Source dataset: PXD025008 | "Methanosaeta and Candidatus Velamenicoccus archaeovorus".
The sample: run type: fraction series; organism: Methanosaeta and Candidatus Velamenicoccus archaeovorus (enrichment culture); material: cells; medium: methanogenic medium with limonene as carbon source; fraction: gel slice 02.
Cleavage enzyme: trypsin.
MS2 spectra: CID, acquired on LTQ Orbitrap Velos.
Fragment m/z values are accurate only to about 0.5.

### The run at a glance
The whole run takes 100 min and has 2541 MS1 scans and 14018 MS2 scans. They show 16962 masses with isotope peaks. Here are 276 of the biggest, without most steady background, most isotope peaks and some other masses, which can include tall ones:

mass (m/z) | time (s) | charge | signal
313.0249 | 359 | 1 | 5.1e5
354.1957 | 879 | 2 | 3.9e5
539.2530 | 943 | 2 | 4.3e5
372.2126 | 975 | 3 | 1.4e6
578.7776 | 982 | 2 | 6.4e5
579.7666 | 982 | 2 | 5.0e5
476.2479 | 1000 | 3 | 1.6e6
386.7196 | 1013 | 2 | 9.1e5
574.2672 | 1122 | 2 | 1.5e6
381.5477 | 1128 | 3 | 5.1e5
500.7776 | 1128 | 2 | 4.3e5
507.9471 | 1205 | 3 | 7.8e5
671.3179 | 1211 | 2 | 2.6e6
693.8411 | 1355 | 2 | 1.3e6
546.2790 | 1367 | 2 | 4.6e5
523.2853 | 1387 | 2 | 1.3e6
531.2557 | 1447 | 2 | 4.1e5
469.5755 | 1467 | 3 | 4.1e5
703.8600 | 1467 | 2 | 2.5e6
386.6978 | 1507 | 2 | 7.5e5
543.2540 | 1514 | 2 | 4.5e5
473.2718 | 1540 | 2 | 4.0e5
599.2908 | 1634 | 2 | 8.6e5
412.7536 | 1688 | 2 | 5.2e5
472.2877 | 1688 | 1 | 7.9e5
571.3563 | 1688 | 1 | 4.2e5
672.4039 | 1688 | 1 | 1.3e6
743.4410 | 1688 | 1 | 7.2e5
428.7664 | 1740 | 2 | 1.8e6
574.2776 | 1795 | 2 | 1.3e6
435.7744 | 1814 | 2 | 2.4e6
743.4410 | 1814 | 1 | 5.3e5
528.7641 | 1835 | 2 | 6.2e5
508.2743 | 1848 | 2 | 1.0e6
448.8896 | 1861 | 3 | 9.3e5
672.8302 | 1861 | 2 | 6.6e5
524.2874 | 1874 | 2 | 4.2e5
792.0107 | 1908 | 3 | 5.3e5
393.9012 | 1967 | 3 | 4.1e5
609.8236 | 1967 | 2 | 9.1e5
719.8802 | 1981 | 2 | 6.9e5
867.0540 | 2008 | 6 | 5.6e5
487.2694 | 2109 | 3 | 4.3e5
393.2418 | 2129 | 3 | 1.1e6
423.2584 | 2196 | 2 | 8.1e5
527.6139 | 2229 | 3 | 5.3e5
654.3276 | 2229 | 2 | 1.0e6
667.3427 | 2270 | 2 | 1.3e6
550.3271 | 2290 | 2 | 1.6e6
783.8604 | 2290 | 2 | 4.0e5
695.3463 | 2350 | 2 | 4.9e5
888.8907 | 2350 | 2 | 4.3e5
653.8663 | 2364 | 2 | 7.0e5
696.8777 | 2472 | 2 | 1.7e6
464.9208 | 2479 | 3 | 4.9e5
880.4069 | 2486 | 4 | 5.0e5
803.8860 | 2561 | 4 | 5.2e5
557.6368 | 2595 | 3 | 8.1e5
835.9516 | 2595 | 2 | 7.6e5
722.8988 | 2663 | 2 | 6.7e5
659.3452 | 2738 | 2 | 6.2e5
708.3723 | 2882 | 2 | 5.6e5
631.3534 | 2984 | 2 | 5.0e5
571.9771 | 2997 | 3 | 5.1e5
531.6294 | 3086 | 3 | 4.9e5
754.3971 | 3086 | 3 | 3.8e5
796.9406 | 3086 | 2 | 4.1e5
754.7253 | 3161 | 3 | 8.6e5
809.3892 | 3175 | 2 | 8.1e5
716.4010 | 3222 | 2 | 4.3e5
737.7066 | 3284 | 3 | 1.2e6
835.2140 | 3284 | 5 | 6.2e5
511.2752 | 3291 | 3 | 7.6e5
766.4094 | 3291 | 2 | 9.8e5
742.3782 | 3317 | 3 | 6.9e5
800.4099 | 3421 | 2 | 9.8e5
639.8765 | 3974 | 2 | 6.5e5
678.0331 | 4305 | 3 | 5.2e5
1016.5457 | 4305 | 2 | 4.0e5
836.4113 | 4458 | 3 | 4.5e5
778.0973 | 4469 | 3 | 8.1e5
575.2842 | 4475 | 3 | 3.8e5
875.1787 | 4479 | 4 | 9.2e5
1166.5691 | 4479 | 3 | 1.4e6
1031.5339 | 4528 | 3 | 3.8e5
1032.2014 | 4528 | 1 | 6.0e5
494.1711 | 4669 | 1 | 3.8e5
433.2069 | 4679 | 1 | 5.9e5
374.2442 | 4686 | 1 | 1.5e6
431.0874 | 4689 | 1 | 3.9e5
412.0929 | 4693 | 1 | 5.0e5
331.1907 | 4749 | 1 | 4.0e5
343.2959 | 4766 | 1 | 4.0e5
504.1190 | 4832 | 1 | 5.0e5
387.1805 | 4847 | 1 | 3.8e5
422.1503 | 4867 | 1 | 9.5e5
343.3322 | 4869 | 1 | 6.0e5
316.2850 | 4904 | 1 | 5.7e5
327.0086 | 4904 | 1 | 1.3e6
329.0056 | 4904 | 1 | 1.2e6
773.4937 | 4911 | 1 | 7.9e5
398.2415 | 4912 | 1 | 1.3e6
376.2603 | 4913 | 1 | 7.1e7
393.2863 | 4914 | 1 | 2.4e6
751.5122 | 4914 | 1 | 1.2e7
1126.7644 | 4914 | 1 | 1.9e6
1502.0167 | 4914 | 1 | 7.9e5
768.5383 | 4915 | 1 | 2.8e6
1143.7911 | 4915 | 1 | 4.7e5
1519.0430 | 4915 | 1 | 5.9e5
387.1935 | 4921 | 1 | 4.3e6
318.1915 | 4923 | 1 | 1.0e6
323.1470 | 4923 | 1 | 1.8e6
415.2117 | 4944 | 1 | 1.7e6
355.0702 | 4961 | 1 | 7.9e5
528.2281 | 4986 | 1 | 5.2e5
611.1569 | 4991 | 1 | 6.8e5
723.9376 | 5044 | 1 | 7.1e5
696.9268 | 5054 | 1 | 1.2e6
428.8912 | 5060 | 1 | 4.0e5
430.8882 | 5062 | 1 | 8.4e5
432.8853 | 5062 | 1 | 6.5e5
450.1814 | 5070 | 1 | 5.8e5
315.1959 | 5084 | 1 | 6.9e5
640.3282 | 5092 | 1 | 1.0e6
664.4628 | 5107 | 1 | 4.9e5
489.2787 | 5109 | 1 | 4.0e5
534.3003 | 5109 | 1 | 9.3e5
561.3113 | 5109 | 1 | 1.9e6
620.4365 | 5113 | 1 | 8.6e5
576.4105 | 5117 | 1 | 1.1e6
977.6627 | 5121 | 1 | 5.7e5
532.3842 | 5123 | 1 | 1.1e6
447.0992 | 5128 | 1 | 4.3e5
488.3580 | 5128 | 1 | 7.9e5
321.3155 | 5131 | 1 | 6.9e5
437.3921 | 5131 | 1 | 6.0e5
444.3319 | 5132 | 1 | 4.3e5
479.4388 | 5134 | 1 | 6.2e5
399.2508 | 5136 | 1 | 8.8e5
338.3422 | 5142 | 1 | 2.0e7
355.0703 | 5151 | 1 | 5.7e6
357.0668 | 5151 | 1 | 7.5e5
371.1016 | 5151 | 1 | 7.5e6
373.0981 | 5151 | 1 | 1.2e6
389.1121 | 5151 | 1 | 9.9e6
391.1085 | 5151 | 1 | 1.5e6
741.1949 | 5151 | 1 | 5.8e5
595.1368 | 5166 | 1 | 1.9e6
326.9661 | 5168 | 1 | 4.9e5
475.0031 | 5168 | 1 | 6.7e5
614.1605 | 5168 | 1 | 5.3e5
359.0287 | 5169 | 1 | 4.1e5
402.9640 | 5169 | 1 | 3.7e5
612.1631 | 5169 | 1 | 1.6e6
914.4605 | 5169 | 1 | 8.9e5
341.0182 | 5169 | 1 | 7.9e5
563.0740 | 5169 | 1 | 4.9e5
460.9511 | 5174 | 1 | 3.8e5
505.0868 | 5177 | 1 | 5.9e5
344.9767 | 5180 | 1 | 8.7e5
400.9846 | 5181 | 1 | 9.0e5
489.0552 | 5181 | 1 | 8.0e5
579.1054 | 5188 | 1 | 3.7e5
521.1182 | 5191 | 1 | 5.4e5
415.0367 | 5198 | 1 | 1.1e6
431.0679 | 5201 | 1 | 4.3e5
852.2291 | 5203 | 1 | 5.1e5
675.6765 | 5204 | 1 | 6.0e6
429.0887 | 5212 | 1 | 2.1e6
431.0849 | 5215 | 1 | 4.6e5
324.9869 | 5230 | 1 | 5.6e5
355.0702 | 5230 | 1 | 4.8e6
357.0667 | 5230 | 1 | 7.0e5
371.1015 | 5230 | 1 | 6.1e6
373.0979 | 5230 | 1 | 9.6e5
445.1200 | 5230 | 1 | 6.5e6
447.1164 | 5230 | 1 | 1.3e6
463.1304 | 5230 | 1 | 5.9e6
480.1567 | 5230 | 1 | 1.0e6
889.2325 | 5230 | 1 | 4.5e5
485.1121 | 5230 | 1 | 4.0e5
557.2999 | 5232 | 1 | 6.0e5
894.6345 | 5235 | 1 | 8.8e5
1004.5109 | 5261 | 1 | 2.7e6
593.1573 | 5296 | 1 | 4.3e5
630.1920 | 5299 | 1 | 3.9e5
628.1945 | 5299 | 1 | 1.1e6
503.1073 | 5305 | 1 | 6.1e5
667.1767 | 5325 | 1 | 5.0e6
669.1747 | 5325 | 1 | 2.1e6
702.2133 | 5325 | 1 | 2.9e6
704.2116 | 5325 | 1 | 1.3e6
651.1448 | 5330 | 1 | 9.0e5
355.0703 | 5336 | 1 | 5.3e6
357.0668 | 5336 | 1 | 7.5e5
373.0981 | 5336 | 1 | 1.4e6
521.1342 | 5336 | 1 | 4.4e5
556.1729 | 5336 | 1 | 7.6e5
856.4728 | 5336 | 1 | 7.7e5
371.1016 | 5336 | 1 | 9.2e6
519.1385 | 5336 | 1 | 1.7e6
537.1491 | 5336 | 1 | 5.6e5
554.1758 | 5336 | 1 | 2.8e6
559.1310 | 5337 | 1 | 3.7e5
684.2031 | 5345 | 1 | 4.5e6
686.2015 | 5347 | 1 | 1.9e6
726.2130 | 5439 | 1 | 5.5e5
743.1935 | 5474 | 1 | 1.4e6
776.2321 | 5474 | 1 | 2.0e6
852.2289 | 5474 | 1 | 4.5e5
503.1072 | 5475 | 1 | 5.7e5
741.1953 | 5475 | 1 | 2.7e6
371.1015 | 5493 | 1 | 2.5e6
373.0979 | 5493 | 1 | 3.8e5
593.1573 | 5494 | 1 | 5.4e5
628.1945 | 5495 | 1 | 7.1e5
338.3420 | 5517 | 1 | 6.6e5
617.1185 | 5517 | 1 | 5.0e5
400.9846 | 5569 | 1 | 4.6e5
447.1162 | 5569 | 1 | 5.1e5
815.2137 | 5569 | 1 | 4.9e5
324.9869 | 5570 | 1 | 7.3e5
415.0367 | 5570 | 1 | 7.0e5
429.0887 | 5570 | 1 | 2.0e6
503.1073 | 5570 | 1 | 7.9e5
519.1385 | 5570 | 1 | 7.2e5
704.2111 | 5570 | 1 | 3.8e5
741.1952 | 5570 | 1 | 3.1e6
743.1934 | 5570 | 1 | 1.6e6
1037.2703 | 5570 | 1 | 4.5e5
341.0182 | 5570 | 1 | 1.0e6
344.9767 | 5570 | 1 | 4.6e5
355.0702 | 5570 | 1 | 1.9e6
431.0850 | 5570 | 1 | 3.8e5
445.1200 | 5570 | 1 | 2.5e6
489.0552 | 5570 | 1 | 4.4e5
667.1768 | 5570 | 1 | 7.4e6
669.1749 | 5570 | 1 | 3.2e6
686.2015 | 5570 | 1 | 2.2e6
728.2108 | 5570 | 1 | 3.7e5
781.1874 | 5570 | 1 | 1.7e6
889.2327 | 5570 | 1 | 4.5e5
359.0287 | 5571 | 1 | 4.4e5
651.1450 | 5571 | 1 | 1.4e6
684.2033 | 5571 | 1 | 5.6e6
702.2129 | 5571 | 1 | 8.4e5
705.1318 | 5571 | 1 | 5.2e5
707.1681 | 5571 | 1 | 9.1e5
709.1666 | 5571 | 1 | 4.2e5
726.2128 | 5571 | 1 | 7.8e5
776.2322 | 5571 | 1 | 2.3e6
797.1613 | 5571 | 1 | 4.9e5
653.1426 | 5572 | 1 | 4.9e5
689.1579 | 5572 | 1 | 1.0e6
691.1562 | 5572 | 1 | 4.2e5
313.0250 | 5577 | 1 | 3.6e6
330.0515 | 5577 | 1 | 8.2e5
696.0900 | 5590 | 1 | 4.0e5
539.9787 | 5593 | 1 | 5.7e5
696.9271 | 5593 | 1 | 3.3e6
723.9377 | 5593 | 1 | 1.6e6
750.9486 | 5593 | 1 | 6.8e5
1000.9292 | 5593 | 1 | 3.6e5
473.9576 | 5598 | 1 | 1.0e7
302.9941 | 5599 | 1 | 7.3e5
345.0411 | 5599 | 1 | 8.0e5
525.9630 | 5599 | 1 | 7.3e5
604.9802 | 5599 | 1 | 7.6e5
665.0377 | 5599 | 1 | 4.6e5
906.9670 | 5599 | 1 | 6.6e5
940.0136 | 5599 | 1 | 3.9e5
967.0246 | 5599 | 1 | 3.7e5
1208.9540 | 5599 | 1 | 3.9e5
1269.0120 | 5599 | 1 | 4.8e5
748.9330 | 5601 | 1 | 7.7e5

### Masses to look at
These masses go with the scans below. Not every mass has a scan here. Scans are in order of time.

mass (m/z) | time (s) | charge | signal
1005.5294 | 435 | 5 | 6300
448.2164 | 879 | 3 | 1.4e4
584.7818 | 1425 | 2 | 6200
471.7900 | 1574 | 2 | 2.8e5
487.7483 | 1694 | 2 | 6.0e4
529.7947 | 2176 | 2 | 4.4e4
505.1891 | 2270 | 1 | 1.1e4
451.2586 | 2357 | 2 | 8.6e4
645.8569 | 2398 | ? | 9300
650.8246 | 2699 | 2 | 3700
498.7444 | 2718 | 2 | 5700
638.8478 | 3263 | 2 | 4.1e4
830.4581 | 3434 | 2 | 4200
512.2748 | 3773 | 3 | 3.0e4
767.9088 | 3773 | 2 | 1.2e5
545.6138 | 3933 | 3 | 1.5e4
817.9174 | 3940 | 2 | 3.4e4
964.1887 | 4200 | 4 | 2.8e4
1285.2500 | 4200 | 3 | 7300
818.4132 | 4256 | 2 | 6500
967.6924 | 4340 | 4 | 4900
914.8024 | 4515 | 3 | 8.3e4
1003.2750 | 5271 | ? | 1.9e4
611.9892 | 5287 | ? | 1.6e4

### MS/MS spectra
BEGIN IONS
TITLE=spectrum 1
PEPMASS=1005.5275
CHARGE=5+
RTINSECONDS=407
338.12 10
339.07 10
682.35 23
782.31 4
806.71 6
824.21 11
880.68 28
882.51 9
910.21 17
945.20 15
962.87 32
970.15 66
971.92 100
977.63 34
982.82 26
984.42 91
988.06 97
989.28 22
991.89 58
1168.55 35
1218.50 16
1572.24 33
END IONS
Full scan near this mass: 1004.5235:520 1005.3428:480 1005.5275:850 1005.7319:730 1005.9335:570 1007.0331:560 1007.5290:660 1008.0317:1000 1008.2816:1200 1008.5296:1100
Fragment assignments: none made
Suggested sequence: not identified

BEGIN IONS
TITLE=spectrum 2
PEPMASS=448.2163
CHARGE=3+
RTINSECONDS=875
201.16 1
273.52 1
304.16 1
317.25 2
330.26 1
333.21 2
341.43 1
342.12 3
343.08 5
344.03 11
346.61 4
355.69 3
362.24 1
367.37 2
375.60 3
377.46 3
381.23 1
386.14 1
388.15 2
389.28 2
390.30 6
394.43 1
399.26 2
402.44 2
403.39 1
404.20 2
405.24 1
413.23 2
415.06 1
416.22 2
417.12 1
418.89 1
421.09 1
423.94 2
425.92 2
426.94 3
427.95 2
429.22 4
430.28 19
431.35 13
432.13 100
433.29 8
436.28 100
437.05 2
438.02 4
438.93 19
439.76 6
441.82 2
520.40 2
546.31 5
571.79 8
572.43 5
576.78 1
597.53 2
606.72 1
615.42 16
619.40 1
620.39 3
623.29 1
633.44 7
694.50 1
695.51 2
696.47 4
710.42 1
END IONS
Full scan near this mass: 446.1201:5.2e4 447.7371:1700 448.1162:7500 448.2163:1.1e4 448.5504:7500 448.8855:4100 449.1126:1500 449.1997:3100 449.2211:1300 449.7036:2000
Fragment assignments: none made
Suggested sequence: not identified

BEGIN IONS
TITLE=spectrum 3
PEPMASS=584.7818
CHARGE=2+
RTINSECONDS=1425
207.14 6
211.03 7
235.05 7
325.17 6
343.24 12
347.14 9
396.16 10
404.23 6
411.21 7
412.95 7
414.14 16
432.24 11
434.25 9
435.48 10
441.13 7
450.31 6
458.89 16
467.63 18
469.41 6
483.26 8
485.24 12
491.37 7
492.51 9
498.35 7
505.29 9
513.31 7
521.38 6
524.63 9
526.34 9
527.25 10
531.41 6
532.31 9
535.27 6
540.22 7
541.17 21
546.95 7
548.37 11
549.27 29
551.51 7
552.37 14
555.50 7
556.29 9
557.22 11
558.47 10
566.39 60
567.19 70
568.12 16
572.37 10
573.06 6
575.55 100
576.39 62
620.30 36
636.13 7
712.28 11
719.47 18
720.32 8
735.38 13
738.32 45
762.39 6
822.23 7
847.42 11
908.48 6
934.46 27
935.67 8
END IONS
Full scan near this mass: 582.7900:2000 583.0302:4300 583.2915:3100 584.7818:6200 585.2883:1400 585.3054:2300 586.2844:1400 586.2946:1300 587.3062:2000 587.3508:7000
Fragment assignments:
  575.55 prec-H2O++
  620.30 y6
  549.27 b5
  934.46 y9
  541.17 y10++
  719.47 y7
  735.38 b7
  432.24 b4-H2O
  847.42 y8
  532.31 b5-NH3 or y10-H2O++
  434.25 y4
  505.29 y5
  347.14 y3
  720.32 y7 13C
  822.23 b8
  235.05 b2
  450.31 b4
  207.14 a2
Suggested sequence: SFSQVDASTAR
Probability: 99%

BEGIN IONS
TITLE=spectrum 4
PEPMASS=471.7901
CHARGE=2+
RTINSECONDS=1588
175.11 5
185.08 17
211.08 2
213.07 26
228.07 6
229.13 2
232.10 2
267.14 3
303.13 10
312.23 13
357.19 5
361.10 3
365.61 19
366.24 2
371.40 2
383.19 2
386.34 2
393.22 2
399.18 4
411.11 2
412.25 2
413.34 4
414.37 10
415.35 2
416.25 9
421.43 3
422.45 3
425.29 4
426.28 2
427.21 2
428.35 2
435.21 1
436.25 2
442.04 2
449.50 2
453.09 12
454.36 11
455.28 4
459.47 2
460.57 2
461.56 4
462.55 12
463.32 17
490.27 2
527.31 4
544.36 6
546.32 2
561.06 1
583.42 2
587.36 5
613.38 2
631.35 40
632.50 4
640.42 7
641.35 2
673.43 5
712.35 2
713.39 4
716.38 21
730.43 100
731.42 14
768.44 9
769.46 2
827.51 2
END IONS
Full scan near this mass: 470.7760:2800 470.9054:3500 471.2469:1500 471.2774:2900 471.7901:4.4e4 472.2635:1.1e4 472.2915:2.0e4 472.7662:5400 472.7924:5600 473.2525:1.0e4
Fragment assignments:
  730.43 y6
  631.35 y5
  213.07 b2
  365.61 y6++
  185.08 a2
  731.42 y6 13C
  312.23 b3
  462.55 prec-H2O++
  303.13 y2
  416.25 y3
  768.44 b7
  640.42 b6
  544.36 y4
  175.11 y1
  632.50 y5 13C
  713.39 y6-NH3
  712.35 y6-H2O
  641.35 b6 13C
  769.46 b7 13C
Suggested sequence: VIVSQLQR
Probability: 99%

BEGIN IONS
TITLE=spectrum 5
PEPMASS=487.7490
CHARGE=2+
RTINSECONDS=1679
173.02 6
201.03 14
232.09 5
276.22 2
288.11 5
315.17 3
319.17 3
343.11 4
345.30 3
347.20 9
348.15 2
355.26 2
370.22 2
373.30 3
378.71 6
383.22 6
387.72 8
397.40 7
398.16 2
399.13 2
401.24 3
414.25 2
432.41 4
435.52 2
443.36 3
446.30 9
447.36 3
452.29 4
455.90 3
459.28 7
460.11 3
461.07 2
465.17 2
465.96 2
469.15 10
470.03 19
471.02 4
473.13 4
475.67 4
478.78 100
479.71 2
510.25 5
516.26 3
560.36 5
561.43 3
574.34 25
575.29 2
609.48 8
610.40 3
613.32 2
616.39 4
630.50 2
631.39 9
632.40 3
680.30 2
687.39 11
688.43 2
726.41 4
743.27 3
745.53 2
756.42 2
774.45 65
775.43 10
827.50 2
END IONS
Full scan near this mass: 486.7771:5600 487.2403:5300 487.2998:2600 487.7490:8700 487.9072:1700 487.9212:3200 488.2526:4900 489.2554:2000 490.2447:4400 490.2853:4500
Fragment assignments:
  478.78 prec-H2O++
  774.45 y7
  574.34 y5
  201.03 b2
  687.39 y6
  775.43 y7 13C
  387.72 y7++
  459.28 y4
  173.02 a2
  383.22 b4-H2O
  232.09 y2
  288.11 b3
  726.41 b7-NH3
  401.24 b4
  743.27 b7
  345.30 y3
  516.26 b5
  460.11 y4 13C
  575.29 y5 13C
  613.32 b6-NH3
  756.42 y7-H2O
  688.43 y6 13C
Suggested sequence: AESLDNLGR
Probability: 99%

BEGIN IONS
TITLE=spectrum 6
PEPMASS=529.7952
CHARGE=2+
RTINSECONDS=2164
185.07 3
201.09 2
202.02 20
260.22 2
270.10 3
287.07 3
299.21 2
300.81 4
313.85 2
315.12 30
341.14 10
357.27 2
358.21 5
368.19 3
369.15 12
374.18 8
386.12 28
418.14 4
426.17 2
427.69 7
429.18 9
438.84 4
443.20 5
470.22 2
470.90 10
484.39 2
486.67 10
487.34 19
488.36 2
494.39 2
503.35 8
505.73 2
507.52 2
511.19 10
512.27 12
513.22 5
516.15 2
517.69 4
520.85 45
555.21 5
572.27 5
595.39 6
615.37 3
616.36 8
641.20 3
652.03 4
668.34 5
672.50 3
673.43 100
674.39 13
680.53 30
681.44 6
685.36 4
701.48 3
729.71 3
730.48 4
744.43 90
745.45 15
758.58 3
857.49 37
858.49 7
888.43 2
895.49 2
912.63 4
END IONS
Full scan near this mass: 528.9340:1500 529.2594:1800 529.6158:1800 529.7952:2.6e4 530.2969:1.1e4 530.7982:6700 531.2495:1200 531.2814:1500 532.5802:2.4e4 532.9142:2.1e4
Fragment assignments:
  673.43 y6
  744.43 y7
  520.85 prec-H2O++
  857.49 y8
  315.12 b3
  386.12 b4
  202.02 b2
  487.34 y4
  745.45 y7 13C
  674.39 y6 13C
  369.15 b4-NH3
  429.18 y8++
  616.36 y5
  374.18 y3
  858.49 y8 13C
  572.27 b6
  443.20 b5
  358.21 a4
  555.21 b6-NH3
  668.34 b7-NH3
  685.36 b7
  368.19 b4-H2O
  287.07 a3
  185.07 b2-NH3
  357.27 y3-NH3
  488.36 y4 13C
  895.49 b9-NH3
  260.22 y2
  426.17 b5-NH3
Suggested sequence: SNLAGEINLK
Probability: 99%

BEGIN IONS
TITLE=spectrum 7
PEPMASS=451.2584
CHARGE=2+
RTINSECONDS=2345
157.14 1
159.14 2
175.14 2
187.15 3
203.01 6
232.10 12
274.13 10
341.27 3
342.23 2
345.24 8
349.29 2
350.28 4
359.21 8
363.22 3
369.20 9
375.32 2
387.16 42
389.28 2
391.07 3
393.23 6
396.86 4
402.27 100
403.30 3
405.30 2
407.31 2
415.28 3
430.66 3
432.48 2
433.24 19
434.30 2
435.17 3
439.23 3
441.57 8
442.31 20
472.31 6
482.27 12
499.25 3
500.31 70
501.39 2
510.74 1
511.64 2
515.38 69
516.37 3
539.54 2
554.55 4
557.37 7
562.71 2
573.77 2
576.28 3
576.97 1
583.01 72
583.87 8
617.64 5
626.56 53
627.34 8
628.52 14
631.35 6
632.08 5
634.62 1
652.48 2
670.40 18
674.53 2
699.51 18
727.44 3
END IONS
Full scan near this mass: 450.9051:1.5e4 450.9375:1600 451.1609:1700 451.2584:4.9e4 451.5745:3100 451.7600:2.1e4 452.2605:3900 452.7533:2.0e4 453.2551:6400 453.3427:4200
Fragment assignments:
  402.27 y4
  500.31 b5
  515.38 y5
  387.16 b4
  442.31 prec-H2O++
  670.40 b7
  699.51 y7
  628.52 y6
  482.27 b5-H2O
  232.10 y2
  274.13 b3
  369.20 b4-H2O
  359.21 a4
  345.24 y3
  557.37 b6
  472.31 a5
  203.01 b2
  350.28 y7++
  516.37 y5 13C
  727.44 b8
  403.30 y4 13C
  501.39 b5 13C
Suggested sequence: SDALIGLGR
Probability: 99%

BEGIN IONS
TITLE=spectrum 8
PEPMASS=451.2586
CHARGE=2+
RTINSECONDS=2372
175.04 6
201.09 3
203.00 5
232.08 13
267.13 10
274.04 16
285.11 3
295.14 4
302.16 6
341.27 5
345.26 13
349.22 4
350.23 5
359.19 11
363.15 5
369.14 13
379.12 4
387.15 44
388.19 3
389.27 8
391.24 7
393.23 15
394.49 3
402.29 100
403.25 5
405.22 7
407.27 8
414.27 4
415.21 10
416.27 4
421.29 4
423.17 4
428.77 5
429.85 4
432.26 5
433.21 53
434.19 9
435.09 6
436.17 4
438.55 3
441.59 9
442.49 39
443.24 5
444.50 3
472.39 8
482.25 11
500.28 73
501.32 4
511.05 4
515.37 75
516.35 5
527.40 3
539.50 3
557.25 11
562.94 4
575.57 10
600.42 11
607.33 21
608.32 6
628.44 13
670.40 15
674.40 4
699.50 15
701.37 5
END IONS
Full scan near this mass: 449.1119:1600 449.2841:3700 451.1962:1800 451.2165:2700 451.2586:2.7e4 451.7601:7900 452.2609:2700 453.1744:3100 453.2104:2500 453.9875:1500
Same precursor as scan 7 and at about the same time. Shared peaks include scan 7's b6, b7, y2, y3, y4, y5, y6 and y7.
Fragment assignments:
  402.29 y4
  515.37 y5
  500.28 b5
  387.15 b4
  442.49 prec-H2O++
  274.04 b3
  699.50 y7
  670.40 b7
  345.26 y3
  232.08 y2
  369.14 b4-H2O
  628.44 y6
  359.19 a4
  557.25 b6
  482.25 b5-H2O
  516.35 y5 13C
  203.00 b2
  403.25 y4 13C
  501.32 b5 13C
  388.19 b4 13C
Suggested sequence: SDALIGLGR
Probability: 99%

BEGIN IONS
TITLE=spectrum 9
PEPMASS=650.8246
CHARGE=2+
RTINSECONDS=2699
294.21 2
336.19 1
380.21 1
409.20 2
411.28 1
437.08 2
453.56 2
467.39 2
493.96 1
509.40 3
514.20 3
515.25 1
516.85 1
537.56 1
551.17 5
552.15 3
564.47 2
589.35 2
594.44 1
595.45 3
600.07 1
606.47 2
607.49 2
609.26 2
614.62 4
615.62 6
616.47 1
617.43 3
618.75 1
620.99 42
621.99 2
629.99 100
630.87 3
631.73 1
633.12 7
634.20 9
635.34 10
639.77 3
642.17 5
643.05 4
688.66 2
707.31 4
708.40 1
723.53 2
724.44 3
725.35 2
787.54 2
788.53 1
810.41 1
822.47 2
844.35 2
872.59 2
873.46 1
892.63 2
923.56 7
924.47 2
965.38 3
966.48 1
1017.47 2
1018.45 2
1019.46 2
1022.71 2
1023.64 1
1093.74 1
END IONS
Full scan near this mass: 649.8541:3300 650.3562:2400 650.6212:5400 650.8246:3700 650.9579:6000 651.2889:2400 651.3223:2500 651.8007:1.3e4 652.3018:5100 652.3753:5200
Fragment assignments:
  514.20 y4
  607.49 y10++
  515.25 y4 13C
Suggested sequence: SLDIDKDFGYK
Probability: 90%

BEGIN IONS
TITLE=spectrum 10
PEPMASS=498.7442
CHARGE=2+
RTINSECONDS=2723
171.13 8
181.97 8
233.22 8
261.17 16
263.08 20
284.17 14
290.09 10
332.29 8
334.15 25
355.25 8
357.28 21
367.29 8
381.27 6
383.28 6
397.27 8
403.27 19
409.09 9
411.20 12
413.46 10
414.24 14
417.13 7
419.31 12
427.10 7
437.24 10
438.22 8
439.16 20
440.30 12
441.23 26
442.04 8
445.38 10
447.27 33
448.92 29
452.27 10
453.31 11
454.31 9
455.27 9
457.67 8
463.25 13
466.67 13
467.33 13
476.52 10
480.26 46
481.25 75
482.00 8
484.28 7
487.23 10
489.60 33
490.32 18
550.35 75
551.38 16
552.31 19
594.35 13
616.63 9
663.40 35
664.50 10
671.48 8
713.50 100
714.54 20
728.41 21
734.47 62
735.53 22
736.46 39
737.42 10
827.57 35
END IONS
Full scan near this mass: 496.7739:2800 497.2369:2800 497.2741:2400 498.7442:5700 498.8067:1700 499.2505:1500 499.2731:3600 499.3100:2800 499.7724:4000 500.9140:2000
Fragment assignments:
  550.35 y4
  734.47 y6
  663.40 y5
  447.27 b4
  489.60 prec-H2O++
  441.23 y7++
  334.15 b3
  735.53 y6 13C
  263.08 b2
  403.27 y3
  551.38 y4 13C
  594.35 b5
  664.50 y5 13C
  290.09 y2
  332.29 y5++
Suggested sequence: DM(ox)ALFLDR
Probability: 99%

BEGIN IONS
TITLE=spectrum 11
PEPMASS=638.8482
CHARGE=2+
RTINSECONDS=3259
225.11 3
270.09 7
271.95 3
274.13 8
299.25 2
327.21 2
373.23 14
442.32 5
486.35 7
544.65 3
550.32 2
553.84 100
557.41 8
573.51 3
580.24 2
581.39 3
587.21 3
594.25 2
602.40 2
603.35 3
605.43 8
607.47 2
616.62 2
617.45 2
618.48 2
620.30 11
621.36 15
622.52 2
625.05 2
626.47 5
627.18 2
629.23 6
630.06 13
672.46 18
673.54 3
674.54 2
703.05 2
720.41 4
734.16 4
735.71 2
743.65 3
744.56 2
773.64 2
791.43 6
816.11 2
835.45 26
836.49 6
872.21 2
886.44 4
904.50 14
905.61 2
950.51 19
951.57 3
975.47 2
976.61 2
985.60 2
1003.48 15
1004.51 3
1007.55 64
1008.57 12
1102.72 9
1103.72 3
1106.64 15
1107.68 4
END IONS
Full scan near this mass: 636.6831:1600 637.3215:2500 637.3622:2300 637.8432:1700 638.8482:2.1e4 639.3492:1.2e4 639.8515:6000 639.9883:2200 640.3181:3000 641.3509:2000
Fragment assignments:
  553.84 y10++
  1007.55 y9
  835.45 y7
  950.51 y8
  672.46 y6
  1003.48 b10
  1106.64 y10
  373.23 y3
  904.50 b9
  630.06 prec-H2O++
  1008.57 y9 13C
  1102.72 b11
  605.43 b6
  274.13 y2
  557.41 y5
  486.35 y4
  270.09 b3
  791.43 b8
  836.49 y7 13C
  442.32 b5
  886.44 b9-H2O
  720.41 b7
  1107.68 y10 13C
  1004.51 b10 13C
  951.57 y8 13C
  673.54 y6 13C
  1103.72 b11 13C
  327.21 b4
  905.61 b9 13C
  985.60 b10-H2O
Suggested sequence: GIVGDYDALVVR
Probability: 99%

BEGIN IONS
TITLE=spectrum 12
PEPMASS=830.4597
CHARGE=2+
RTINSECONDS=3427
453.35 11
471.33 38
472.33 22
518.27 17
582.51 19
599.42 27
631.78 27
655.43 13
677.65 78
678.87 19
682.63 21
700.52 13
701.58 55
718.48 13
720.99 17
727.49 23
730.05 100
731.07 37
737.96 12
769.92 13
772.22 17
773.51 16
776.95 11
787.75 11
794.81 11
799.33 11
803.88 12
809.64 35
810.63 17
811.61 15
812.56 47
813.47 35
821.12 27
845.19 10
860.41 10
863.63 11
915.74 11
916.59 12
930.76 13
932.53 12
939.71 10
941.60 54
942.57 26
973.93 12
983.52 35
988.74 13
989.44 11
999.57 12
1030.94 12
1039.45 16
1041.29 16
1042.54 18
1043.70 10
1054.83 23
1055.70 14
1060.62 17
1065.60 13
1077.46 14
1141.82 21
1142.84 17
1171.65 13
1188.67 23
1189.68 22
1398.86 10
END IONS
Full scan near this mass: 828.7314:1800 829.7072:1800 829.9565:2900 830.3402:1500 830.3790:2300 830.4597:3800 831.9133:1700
Fragment assignments: none made
Suggested sequence: no confident match

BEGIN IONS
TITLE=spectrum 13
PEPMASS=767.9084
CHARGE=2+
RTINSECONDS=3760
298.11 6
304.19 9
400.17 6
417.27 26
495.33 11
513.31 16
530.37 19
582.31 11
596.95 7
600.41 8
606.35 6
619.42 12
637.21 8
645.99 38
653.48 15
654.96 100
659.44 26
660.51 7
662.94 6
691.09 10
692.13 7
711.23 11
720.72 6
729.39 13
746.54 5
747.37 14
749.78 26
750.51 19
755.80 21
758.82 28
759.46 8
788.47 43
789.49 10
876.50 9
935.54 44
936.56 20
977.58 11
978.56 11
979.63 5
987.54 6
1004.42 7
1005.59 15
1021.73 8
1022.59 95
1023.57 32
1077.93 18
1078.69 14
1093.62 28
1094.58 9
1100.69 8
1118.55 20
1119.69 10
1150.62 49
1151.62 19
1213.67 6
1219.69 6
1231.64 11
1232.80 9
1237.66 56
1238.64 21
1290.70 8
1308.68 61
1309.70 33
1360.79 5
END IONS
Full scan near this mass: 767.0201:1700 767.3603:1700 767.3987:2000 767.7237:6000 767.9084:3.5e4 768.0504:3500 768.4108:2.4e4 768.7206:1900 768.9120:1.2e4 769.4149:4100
Fragment assignments:
  654.96 y12++
  1022.59 y8
  1308.68 y12
  1237.66 y11
  1150.62 y10
  935.54 y7
  788.47 y6
  645.99 y12-H2O++
  1309.70 y12 13C
  1023.57 y8 13C
  758.82 prec-H2O++
  1093.62 y9
  417.27 y3
  659.44 y5
  1238.64 y11 13C
  1118.55 b11
  936.56 y7 13C
  530.37 y4
  1151.62 y10 13C
  513.31 b6
  1005.59 b10
  747.37 b8
  729.39 b8-H2O
  619.42 y11++
  1231.64 b12
  977.58 a10
  582.31 b7-H2O
  495.33 b6-H2O
  789.49 y6 13C
  1119.69 b11 13C
  1232.80 b12 13C
  304.19 y2
  1094.58 y9 13C
  876.50 b9
  1290.70 y12-H2O
  600.41 b7
  1100.69 b11-H2O
  660.51 y5 13C
  1004.42 y8-H2O
  987.54 b10-H2O
  1219.69 y11-H2O
  400.17 y3-NH3
  1213.67 b12-H2O
  298.11 b3
  1360.79 b13
Suggested sequence: LIASGASFEEILER
Probability: 99%

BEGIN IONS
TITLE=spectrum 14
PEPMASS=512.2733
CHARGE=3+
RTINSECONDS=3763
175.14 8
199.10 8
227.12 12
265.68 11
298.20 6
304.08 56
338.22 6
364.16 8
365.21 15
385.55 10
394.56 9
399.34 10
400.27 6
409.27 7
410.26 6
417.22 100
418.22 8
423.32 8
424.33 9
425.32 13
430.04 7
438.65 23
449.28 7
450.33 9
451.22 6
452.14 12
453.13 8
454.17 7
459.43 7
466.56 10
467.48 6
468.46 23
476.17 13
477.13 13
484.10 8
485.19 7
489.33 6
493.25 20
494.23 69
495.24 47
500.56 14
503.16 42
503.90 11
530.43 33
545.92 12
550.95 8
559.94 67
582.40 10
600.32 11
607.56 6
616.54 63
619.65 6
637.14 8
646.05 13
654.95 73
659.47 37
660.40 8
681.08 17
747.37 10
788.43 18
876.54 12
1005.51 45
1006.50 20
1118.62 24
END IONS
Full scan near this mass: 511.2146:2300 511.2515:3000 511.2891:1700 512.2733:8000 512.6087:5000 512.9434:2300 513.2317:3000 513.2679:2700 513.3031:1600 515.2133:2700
Same neutral mass as scan 13, in a different charge state and at about the same time. Shared peaks include scan 13's b11, y2, y3, y4, y5, y6, y11++ and y12++.
Fragment assignments:
  417.22 y3
  654.95 y12++
  494.23 b10-H2O++
  559.94 b11++
  616.54 b12++
  304.08 y2
  1005.51 b10
  503.16 b10++
  659.47 y5
  530.43 y4
  1118.62 b11
  438.65 b9++
  468.46 y7++
  1006.50 b10 13C
  788.43 y6
  681.08 b13++
  365.21 b8-H2O++
  646.05 y12-H2O++
  227.12 b2
  876.54 b9
  265.68 y4++
  600.32 b7
  747.37 b8
  582.40 b7-H2O
  399.34 y3-H2O
  424.33 b5-H2O
  550.95 b11-H2O++
  660.40 y5 13C
  199.10 a2
  175.14 y1
  418.22 y3 13C
  459.43 y7-H2O++
  619.65 y11++
  607.56 b12-H2O++
  298.20 b3
Suggested sequence: LIASGASFEEILER
Probability: 99%

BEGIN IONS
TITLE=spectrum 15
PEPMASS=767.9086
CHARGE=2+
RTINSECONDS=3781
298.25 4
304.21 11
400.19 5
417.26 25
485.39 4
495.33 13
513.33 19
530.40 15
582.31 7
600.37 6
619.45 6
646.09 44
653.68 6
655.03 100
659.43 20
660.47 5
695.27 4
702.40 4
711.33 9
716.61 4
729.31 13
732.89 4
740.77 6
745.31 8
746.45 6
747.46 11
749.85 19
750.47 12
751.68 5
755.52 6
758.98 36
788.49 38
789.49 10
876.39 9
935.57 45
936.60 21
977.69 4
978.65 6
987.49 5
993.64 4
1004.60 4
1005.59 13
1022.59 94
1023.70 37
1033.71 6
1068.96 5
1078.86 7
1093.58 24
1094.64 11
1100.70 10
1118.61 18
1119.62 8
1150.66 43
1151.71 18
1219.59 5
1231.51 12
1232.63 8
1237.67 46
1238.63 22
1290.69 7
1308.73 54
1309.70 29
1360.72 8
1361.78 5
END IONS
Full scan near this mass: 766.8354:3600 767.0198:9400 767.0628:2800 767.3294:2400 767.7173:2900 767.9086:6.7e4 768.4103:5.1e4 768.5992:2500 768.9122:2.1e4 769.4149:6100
The same precursor as scan 13 and at about the same time. Recurring here: that scan's y7, y8, y9, y10, y11, y11++, y12 and y12++.
Fragment assignments:
  655.03 y12++
  1022.59 y8
  1308.73 y12
  1237.67 y11
  935.57 y7
  646.09 y12-H2O++
  1150.66 y10
  788.49 y6
  1023.70 y8 13C
  758.98 prec-H2O++
  1309.70 y12 13C
  417.26 y3
  1093.58 y9
  1238.63 y11 13C
  936.60 y7 13C
  659.43 y5
  513.33 b6
  1151.71 y10 13C
  1118.61 b11
  530.40 y4
  495.33 b6-H2O
  1005.59 b10
  1094.64 y9 13C
  747.46 b8
  304.21 y2
  789.49 y6 13C
  1100.70 b11-H2O
  876.39 b9
  1119.62 b11 13C
  1360.72 b13
  582.31 b7-H2O
  1290.69 y12-H2O
  619.45 y11++
  600.37 b7
  987.49 b10-H2O
  400.19 y3-NH3
  1361.78 b13 13C
  1219.59 y11-H2O
  660.47 y5 13C
  298.25 b3
  1004.60 y8-H2O
  702.40 y13-H2O++
  485.39 a6
Suggested sequence: LIASGASFEEILER
Probability: 99%

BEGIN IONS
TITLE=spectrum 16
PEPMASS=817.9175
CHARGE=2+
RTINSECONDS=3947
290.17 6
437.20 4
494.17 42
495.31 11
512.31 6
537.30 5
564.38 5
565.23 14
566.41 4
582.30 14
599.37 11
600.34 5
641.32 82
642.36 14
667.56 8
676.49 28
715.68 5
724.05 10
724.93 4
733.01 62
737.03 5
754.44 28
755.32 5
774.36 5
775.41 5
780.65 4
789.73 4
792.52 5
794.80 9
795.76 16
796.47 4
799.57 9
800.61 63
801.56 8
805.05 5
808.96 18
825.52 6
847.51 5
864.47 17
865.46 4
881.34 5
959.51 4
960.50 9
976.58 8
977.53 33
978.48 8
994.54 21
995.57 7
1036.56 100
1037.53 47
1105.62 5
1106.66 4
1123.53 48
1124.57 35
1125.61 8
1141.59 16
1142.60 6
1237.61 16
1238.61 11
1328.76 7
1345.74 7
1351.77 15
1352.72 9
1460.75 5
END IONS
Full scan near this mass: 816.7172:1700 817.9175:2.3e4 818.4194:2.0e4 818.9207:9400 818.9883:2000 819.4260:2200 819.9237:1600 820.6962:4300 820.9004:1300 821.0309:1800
Fragment assignments:
  1036.56 y9
  641.32 y5
  733.01 y13++
  1123.53 y10
  1037.53 y9 13C
  494.17 y4
  1124.57 y10 13C
  977.53 b10-NH3
  754.44 y6
  676.49 y12++
  994.54 b10
  808.96 prec-H2O++
  864.47 b9-NH3
  1141.59 b11
  1237.61 y11
  1351.77 y12
  642.36 y5 13C
  582.30 b6-NH3
  1238.61 y11 13C
  599.37 b6
  724.05 y13-H2O++
  1352.72 y12 13C
  976.58 b10-H2O
  667.56 y12-H2O++
  978.48 b10-NH3 13C
  1345.74 b13
  995.57 b10 13C
  1328.76 b13-NH3
  1142.60 b11 13C
  512.31 b5
  825.52 y7
  290.17 y2
  755.32 y6 13C
  1460.75 b14
  1105.62 y10-H2O
  881.34 b9
  792.52 b8-H2O
  600.34 b6 13C
  437.20 y3
  865.46 b9-NH3 13C
  1106.66 y10-H2O 13C
Suggested sequence: GILNNSPNAIFGFDR
Probability: 99%

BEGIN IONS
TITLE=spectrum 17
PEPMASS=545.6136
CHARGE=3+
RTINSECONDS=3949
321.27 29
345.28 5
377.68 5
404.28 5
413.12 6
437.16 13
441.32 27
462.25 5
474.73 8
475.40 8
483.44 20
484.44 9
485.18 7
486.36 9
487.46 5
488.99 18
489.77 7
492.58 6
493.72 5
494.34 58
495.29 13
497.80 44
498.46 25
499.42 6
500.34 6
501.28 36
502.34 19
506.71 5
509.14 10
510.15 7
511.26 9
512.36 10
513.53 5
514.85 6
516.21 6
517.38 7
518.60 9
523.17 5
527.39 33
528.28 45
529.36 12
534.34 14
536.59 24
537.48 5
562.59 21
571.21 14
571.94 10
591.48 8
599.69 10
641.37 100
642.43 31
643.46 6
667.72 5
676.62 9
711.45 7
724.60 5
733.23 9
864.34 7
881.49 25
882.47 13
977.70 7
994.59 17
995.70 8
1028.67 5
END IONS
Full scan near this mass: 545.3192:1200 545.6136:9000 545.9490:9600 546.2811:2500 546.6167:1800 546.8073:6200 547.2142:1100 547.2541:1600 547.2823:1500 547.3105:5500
Same neutral mass as scan 16, in a different charge state and at about the same time. Shared peaks include that scan's b5, b9, b10, y3, y4, y5, y12++ and y13++.
Fragment assignments:
  641.37 y5
  494.34 y4
  497.80 b10++
  642.43 y5 13C
  321.27 y5++
  441.32 b9++
  881.49 b9
  562.59 y10++ or b11-H2O++
  488.99 b10-H2O++
  994.59 b10
  437.16 y3
  882.47 b9 13C
  512.36 b5
  676.62 y12++
  733.23 y13++
  995.70 b10 13C
Suggested sequence: GILNNSPNAIFGFDR
Probability: 99%

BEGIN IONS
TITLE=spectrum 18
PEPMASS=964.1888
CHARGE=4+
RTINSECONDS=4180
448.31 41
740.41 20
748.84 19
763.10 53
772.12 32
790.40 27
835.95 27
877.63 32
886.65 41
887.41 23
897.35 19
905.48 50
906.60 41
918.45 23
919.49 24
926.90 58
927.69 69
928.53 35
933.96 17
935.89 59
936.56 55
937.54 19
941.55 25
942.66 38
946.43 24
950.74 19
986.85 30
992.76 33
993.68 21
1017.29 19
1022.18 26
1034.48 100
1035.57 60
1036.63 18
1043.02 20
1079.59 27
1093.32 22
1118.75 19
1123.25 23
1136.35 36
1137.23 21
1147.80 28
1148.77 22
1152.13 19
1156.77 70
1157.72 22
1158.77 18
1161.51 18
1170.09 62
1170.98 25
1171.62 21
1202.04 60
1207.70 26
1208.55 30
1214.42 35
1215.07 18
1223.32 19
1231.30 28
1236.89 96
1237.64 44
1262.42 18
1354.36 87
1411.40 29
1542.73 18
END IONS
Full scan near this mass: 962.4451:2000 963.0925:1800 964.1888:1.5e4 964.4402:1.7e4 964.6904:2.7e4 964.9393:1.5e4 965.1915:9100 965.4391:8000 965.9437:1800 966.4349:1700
Fragment assignments:
  1034.48 y9
  1035.57 y9 13C
  936.56 b16++
  905.48 y8
  448.31 y4
  986.85 b17++
  1147.80 y10
  790.40 y7
  1148.77 y10 13C
  1262.42 y11 or y23++
  933.96 y25+++
Suggested sequence: DVSEN(deam)TEYDKM(ox)TIQTVTADSITMDIEDNDITLSK via the M+1 peak
Probability: 35%
Alternative assignments: DVSENTEYDKM(ox)TIQTVTADSITMDIEDN(deam)DITLSK via the M+1 peak [20%]; DVSENTEYDKM(ox)TIQTVTADSITMDIEDNDITLSK via the M+2 peak [20%]; DVSENTEYDKM(ox)TIQ(deam)TVTADSITMDIEDNDITLSK via the M+1 peak [15%]
Either deamidation, or the instrument picked a heavier isotope.

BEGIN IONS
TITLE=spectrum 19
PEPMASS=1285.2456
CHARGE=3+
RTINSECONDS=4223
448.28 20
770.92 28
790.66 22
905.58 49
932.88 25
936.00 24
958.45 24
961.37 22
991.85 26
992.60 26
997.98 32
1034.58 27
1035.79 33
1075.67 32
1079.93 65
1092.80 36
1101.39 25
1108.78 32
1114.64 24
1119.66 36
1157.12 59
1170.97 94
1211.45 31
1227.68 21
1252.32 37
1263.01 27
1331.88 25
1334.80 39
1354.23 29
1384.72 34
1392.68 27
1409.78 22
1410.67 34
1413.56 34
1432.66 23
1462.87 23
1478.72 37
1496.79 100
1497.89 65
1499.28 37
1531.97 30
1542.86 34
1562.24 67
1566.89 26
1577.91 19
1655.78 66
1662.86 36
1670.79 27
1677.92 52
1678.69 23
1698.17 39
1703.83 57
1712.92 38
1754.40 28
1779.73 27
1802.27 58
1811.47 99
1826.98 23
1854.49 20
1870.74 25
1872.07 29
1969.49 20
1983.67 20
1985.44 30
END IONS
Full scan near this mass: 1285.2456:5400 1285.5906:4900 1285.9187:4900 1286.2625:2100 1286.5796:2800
Fragment assignments:
  1079.93 b19++
  905.58 y8
  1542.86 b13
  1531.97 b27++
  1263.01 y23++
  1034.58 y9
  1670.79 b14
  991.85 y18++
  1870.74 b16
  936.00 b16++
  790.66 y7
  1409.78 b25++
  448.28 y4
Suggested sequence: DVSENTEYDKM(ox)TIQTVTADSITMDIEDNDITLSK via the M+2 peak
Probability: 15%
Alternative assignments: DVSENTEYDKM(ox)TIQTVTADSITMDIEDN(deam)DITLSK via the M+1 peak [15%]; DVSEN(deam)TEYDKM(ox)TIQTVTADSITMDIEDNDITLSK via the M+1 peak [15%]; DVSENTEYDKMTIQTVTADSITM(ox)DIEDNDITLSK via the M+2 peak [15%]

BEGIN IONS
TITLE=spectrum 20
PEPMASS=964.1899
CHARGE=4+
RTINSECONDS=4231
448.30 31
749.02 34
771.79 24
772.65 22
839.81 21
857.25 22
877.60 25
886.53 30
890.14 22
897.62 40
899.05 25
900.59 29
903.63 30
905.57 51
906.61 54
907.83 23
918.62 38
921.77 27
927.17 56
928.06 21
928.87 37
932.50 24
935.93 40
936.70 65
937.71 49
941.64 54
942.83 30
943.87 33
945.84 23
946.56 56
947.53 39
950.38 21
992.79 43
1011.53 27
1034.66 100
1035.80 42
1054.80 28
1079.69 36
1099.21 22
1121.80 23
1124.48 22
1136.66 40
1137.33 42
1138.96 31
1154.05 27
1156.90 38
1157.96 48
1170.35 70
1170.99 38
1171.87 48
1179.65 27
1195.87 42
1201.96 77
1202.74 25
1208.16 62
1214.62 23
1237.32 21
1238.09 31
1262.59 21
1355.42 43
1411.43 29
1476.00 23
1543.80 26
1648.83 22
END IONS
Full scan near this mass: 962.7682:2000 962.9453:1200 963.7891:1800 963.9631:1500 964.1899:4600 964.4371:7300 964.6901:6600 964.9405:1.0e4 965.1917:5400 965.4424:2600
Fragment assignments:
  906.61 y8
  941.64 y17++
  935.93 b16++
  1079.69 b19++
  448.30 y4
  886.53 b15++
  1411.43 b12-H2O
  1179.65 b21++
  932.50 y17-H2O++
  771.79 b13++
Suggested sequence: DVSENTEYDKM(ox)TIQTVTADSITMDIEDN(deam)DITLSK via the M+1 peak
Probability: 45%
Alternative assignments: DVSEN(deam)TEYDKM(ox)TIQTVTADSITMDIEDNDITLSK via the M+1 peak [20%]; DVSENTEYDKM(ox)TIQTVTADSITMDIEDNDITLSK via the M+2 peak [20%]; DVSENTEYDKM(ox)TIQ(deam)TVTADSITMDIEDNDITLSK via the M+1 peak [5%]
Either deamidation, or the instrument picked a heavier isotope.

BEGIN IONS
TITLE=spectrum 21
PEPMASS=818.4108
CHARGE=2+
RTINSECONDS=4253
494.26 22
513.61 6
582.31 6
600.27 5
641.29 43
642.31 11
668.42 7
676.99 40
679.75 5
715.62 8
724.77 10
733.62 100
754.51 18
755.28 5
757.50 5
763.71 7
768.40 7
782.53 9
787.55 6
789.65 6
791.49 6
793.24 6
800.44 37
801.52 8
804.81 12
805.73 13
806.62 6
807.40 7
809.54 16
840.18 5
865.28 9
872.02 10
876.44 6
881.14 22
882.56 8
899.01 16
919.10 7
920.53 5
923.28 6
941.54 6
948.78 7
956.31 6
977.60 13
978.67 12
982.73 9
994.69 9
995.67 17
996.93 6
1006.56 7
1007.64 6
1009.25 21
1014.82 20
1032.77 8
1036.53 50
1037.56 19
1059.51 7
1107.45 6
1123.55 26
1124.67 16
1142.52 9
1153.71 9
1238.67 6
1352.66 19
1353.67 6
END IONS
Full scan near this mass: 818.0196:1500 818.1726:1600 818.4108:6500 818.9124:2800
Against scan 16, the neutral mass is about 0.99 Da heavier. Recurring here: that scan's y4, y5, y6, y9, y10 and y12++.
Fragment assignments:
  733.62 y13++
  1036.53 y9
  641.29 y5
  676.99 y12++
  1123.55 y10
  494.26 y4
  1352.66 y12
  1037.56 y9 13C
  754.51 y6
  995.67 b10
  809.54 prec-H2O++
  1124.67 y10 13C
  977.60 b10-H2O
  642.31 y5 13C
  1142.52 b11
  882.56 b9
  807.40 y7-H2O
  1238.67 y11
  582.31 b6-H2O
  1353.67 y12 13C
  600.27 b6
Suggested sequence: GILNN(deam)SPNAIFGFDR
Probability: 85%
Alternative assignments: GILN(deam)NSPNAIFGFDR [15%]
These differ only in where the modification sits.

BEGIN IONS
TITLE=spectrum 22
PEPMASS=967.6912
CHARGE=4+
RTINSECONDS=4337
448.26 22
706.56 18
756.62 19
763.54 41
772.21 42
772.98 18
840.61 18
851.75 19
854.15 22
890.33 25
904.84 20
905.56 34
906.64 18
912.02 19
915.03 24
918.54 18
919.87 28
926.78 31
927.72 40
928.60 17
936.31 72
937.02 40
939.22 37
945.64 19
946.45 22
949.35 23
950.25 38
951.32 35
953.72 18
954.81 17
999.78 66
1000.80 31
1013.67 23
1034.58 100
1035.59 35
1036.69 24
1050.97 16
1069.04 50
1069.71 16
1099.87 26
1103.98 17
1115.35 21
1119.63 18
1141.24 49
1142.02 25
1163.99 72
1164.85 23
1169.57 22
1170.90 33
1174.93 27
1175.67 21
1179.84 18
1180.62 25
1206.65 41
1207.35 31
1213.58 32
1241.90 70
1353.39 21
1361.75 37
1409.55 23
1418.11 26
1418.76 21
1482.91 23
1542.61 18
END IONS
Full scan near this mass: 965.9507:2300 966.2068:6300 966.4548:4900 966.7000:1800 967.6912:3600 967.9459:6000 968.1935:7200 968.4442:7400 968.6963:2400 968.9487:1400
Fragment assignments:
  1034.58 y9
  1163.99 y21++
  936.31 b16++
  999.78 y18++
  772.21 b13++
  939.22 y25+++
  1035.59 y9 13C
  905.56 y8
  1418.11 b25++
  1099.87 y20++
  949.35 y17++
  1409.55 y12
  448.26 y4
  906.64 y8 13C
  1542.61 b13
  1179.84 b21++
Suggested sequence: DVSENTEYDKM(ox)TIQTVTADSITM(ox)DIEDNDITLSK
Probability: 80%

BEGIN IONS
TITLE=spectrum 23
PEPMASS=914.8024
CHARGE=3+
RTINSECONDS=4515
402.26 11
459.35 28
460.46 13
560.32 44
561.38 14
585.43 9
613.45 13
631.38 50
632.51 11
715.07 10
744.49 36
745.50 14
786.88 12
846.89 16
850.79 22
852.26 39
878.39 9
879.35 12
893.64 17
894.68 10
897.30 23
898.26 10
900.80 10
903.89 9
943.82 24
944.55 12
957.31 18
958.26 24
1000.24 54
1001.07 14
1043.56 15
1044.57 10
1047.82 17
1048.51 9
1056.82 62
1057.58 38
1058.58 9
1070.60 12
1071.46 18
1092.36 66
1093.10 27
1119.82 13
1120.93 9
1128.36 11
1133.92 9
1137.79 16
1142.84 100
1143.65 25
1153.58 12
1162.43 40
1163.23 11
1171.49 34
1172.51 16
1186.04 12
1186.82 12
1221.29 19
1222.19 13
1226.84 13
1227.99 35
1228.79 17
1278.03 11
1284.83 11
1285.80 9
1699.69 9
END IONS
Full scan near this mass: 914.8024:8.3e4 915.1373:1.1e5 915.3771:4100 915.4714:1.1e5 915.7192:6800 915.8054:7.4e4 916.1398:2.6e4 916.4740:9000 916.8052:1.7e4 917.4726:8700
Fragment assignments:
  1142.84 b22++ or y11
  1092.36 b21++
  1056.82 b20++
  1000.24 b19++
  631.38 y6
  560.32 y5
  1162.43 b23-H2O++
  744.49 y7
  1227.99 b24++
  1171.49 b11 or b23++
  459.35 y4
  943.82 b18++
  850.79 b16++
  1221.29 y23-H2O++
  957.31 b9 or y18++
  893.64 y17++
  1047.82 b20-H2O++
  1043.56 y10
  561.38 y5 13C
  745.50 y7 13C
  613.45 y6-H2O
  1153.58 b11-H2O
  879.35 b17++
  786.88 y15++
  402.26 y3
  632.51 y6 13C
  1284.83 b25++
  1044.57 y10 13C
  1699.69 b16
  585.43 b6
Suggested sequence: GILADDPFQTIDQEGVGELIATGINR
Probability: 90%

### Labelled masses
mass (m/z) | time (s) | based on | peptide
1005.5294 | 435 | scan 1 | unassigned
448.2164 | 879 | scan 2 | unassigned
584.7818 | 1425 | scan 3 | SFSQVDASTAR
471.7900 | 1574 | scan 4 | VIVSQLQR
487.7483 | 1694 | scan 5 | AESLDNLGR
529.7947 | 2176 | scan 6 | SNLAGEINLK
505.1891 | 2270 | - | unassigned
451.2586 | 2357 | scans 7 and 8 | SDALIGLGR
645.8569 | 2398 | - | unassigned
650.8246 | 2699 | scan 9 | SLDIDKDFGYK
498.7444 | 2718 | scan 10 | DM(ox)ALFLDR
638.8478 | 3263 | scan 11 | GIVGDYDALVVR
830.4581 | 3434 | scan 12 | unassigned
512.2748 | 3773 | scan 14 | LIASGASFEEILER
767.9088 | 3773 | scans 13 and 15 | LIASGASFEEILER
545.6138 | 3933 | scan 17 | GILNNSPNAIFGFDR
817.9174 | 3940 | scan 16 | GILNNSPNAIFGFDR
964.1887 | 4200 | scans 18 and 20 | DVSENTEYDKM(ox)TIQTVTADSITMDIEDN(deam)DITLSK via the M+1 peak (uncertain)
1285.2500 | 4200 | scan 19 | DVSENTEYDKM(ox)TIQTVTADSITMDIEDNDITLSK via the M+2 peak (only a guess)
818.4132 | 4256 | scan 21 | GILNN(deam)SPNAIFGFDR (site uncertain)
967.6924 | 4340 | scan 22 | DVSENTEYDKM(ox)TIQTVTADSITM(ox)DIEDNDITLSK (uncertain)
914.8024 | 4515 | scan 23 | GILADDPFQTIDQEGVGELIATGINR
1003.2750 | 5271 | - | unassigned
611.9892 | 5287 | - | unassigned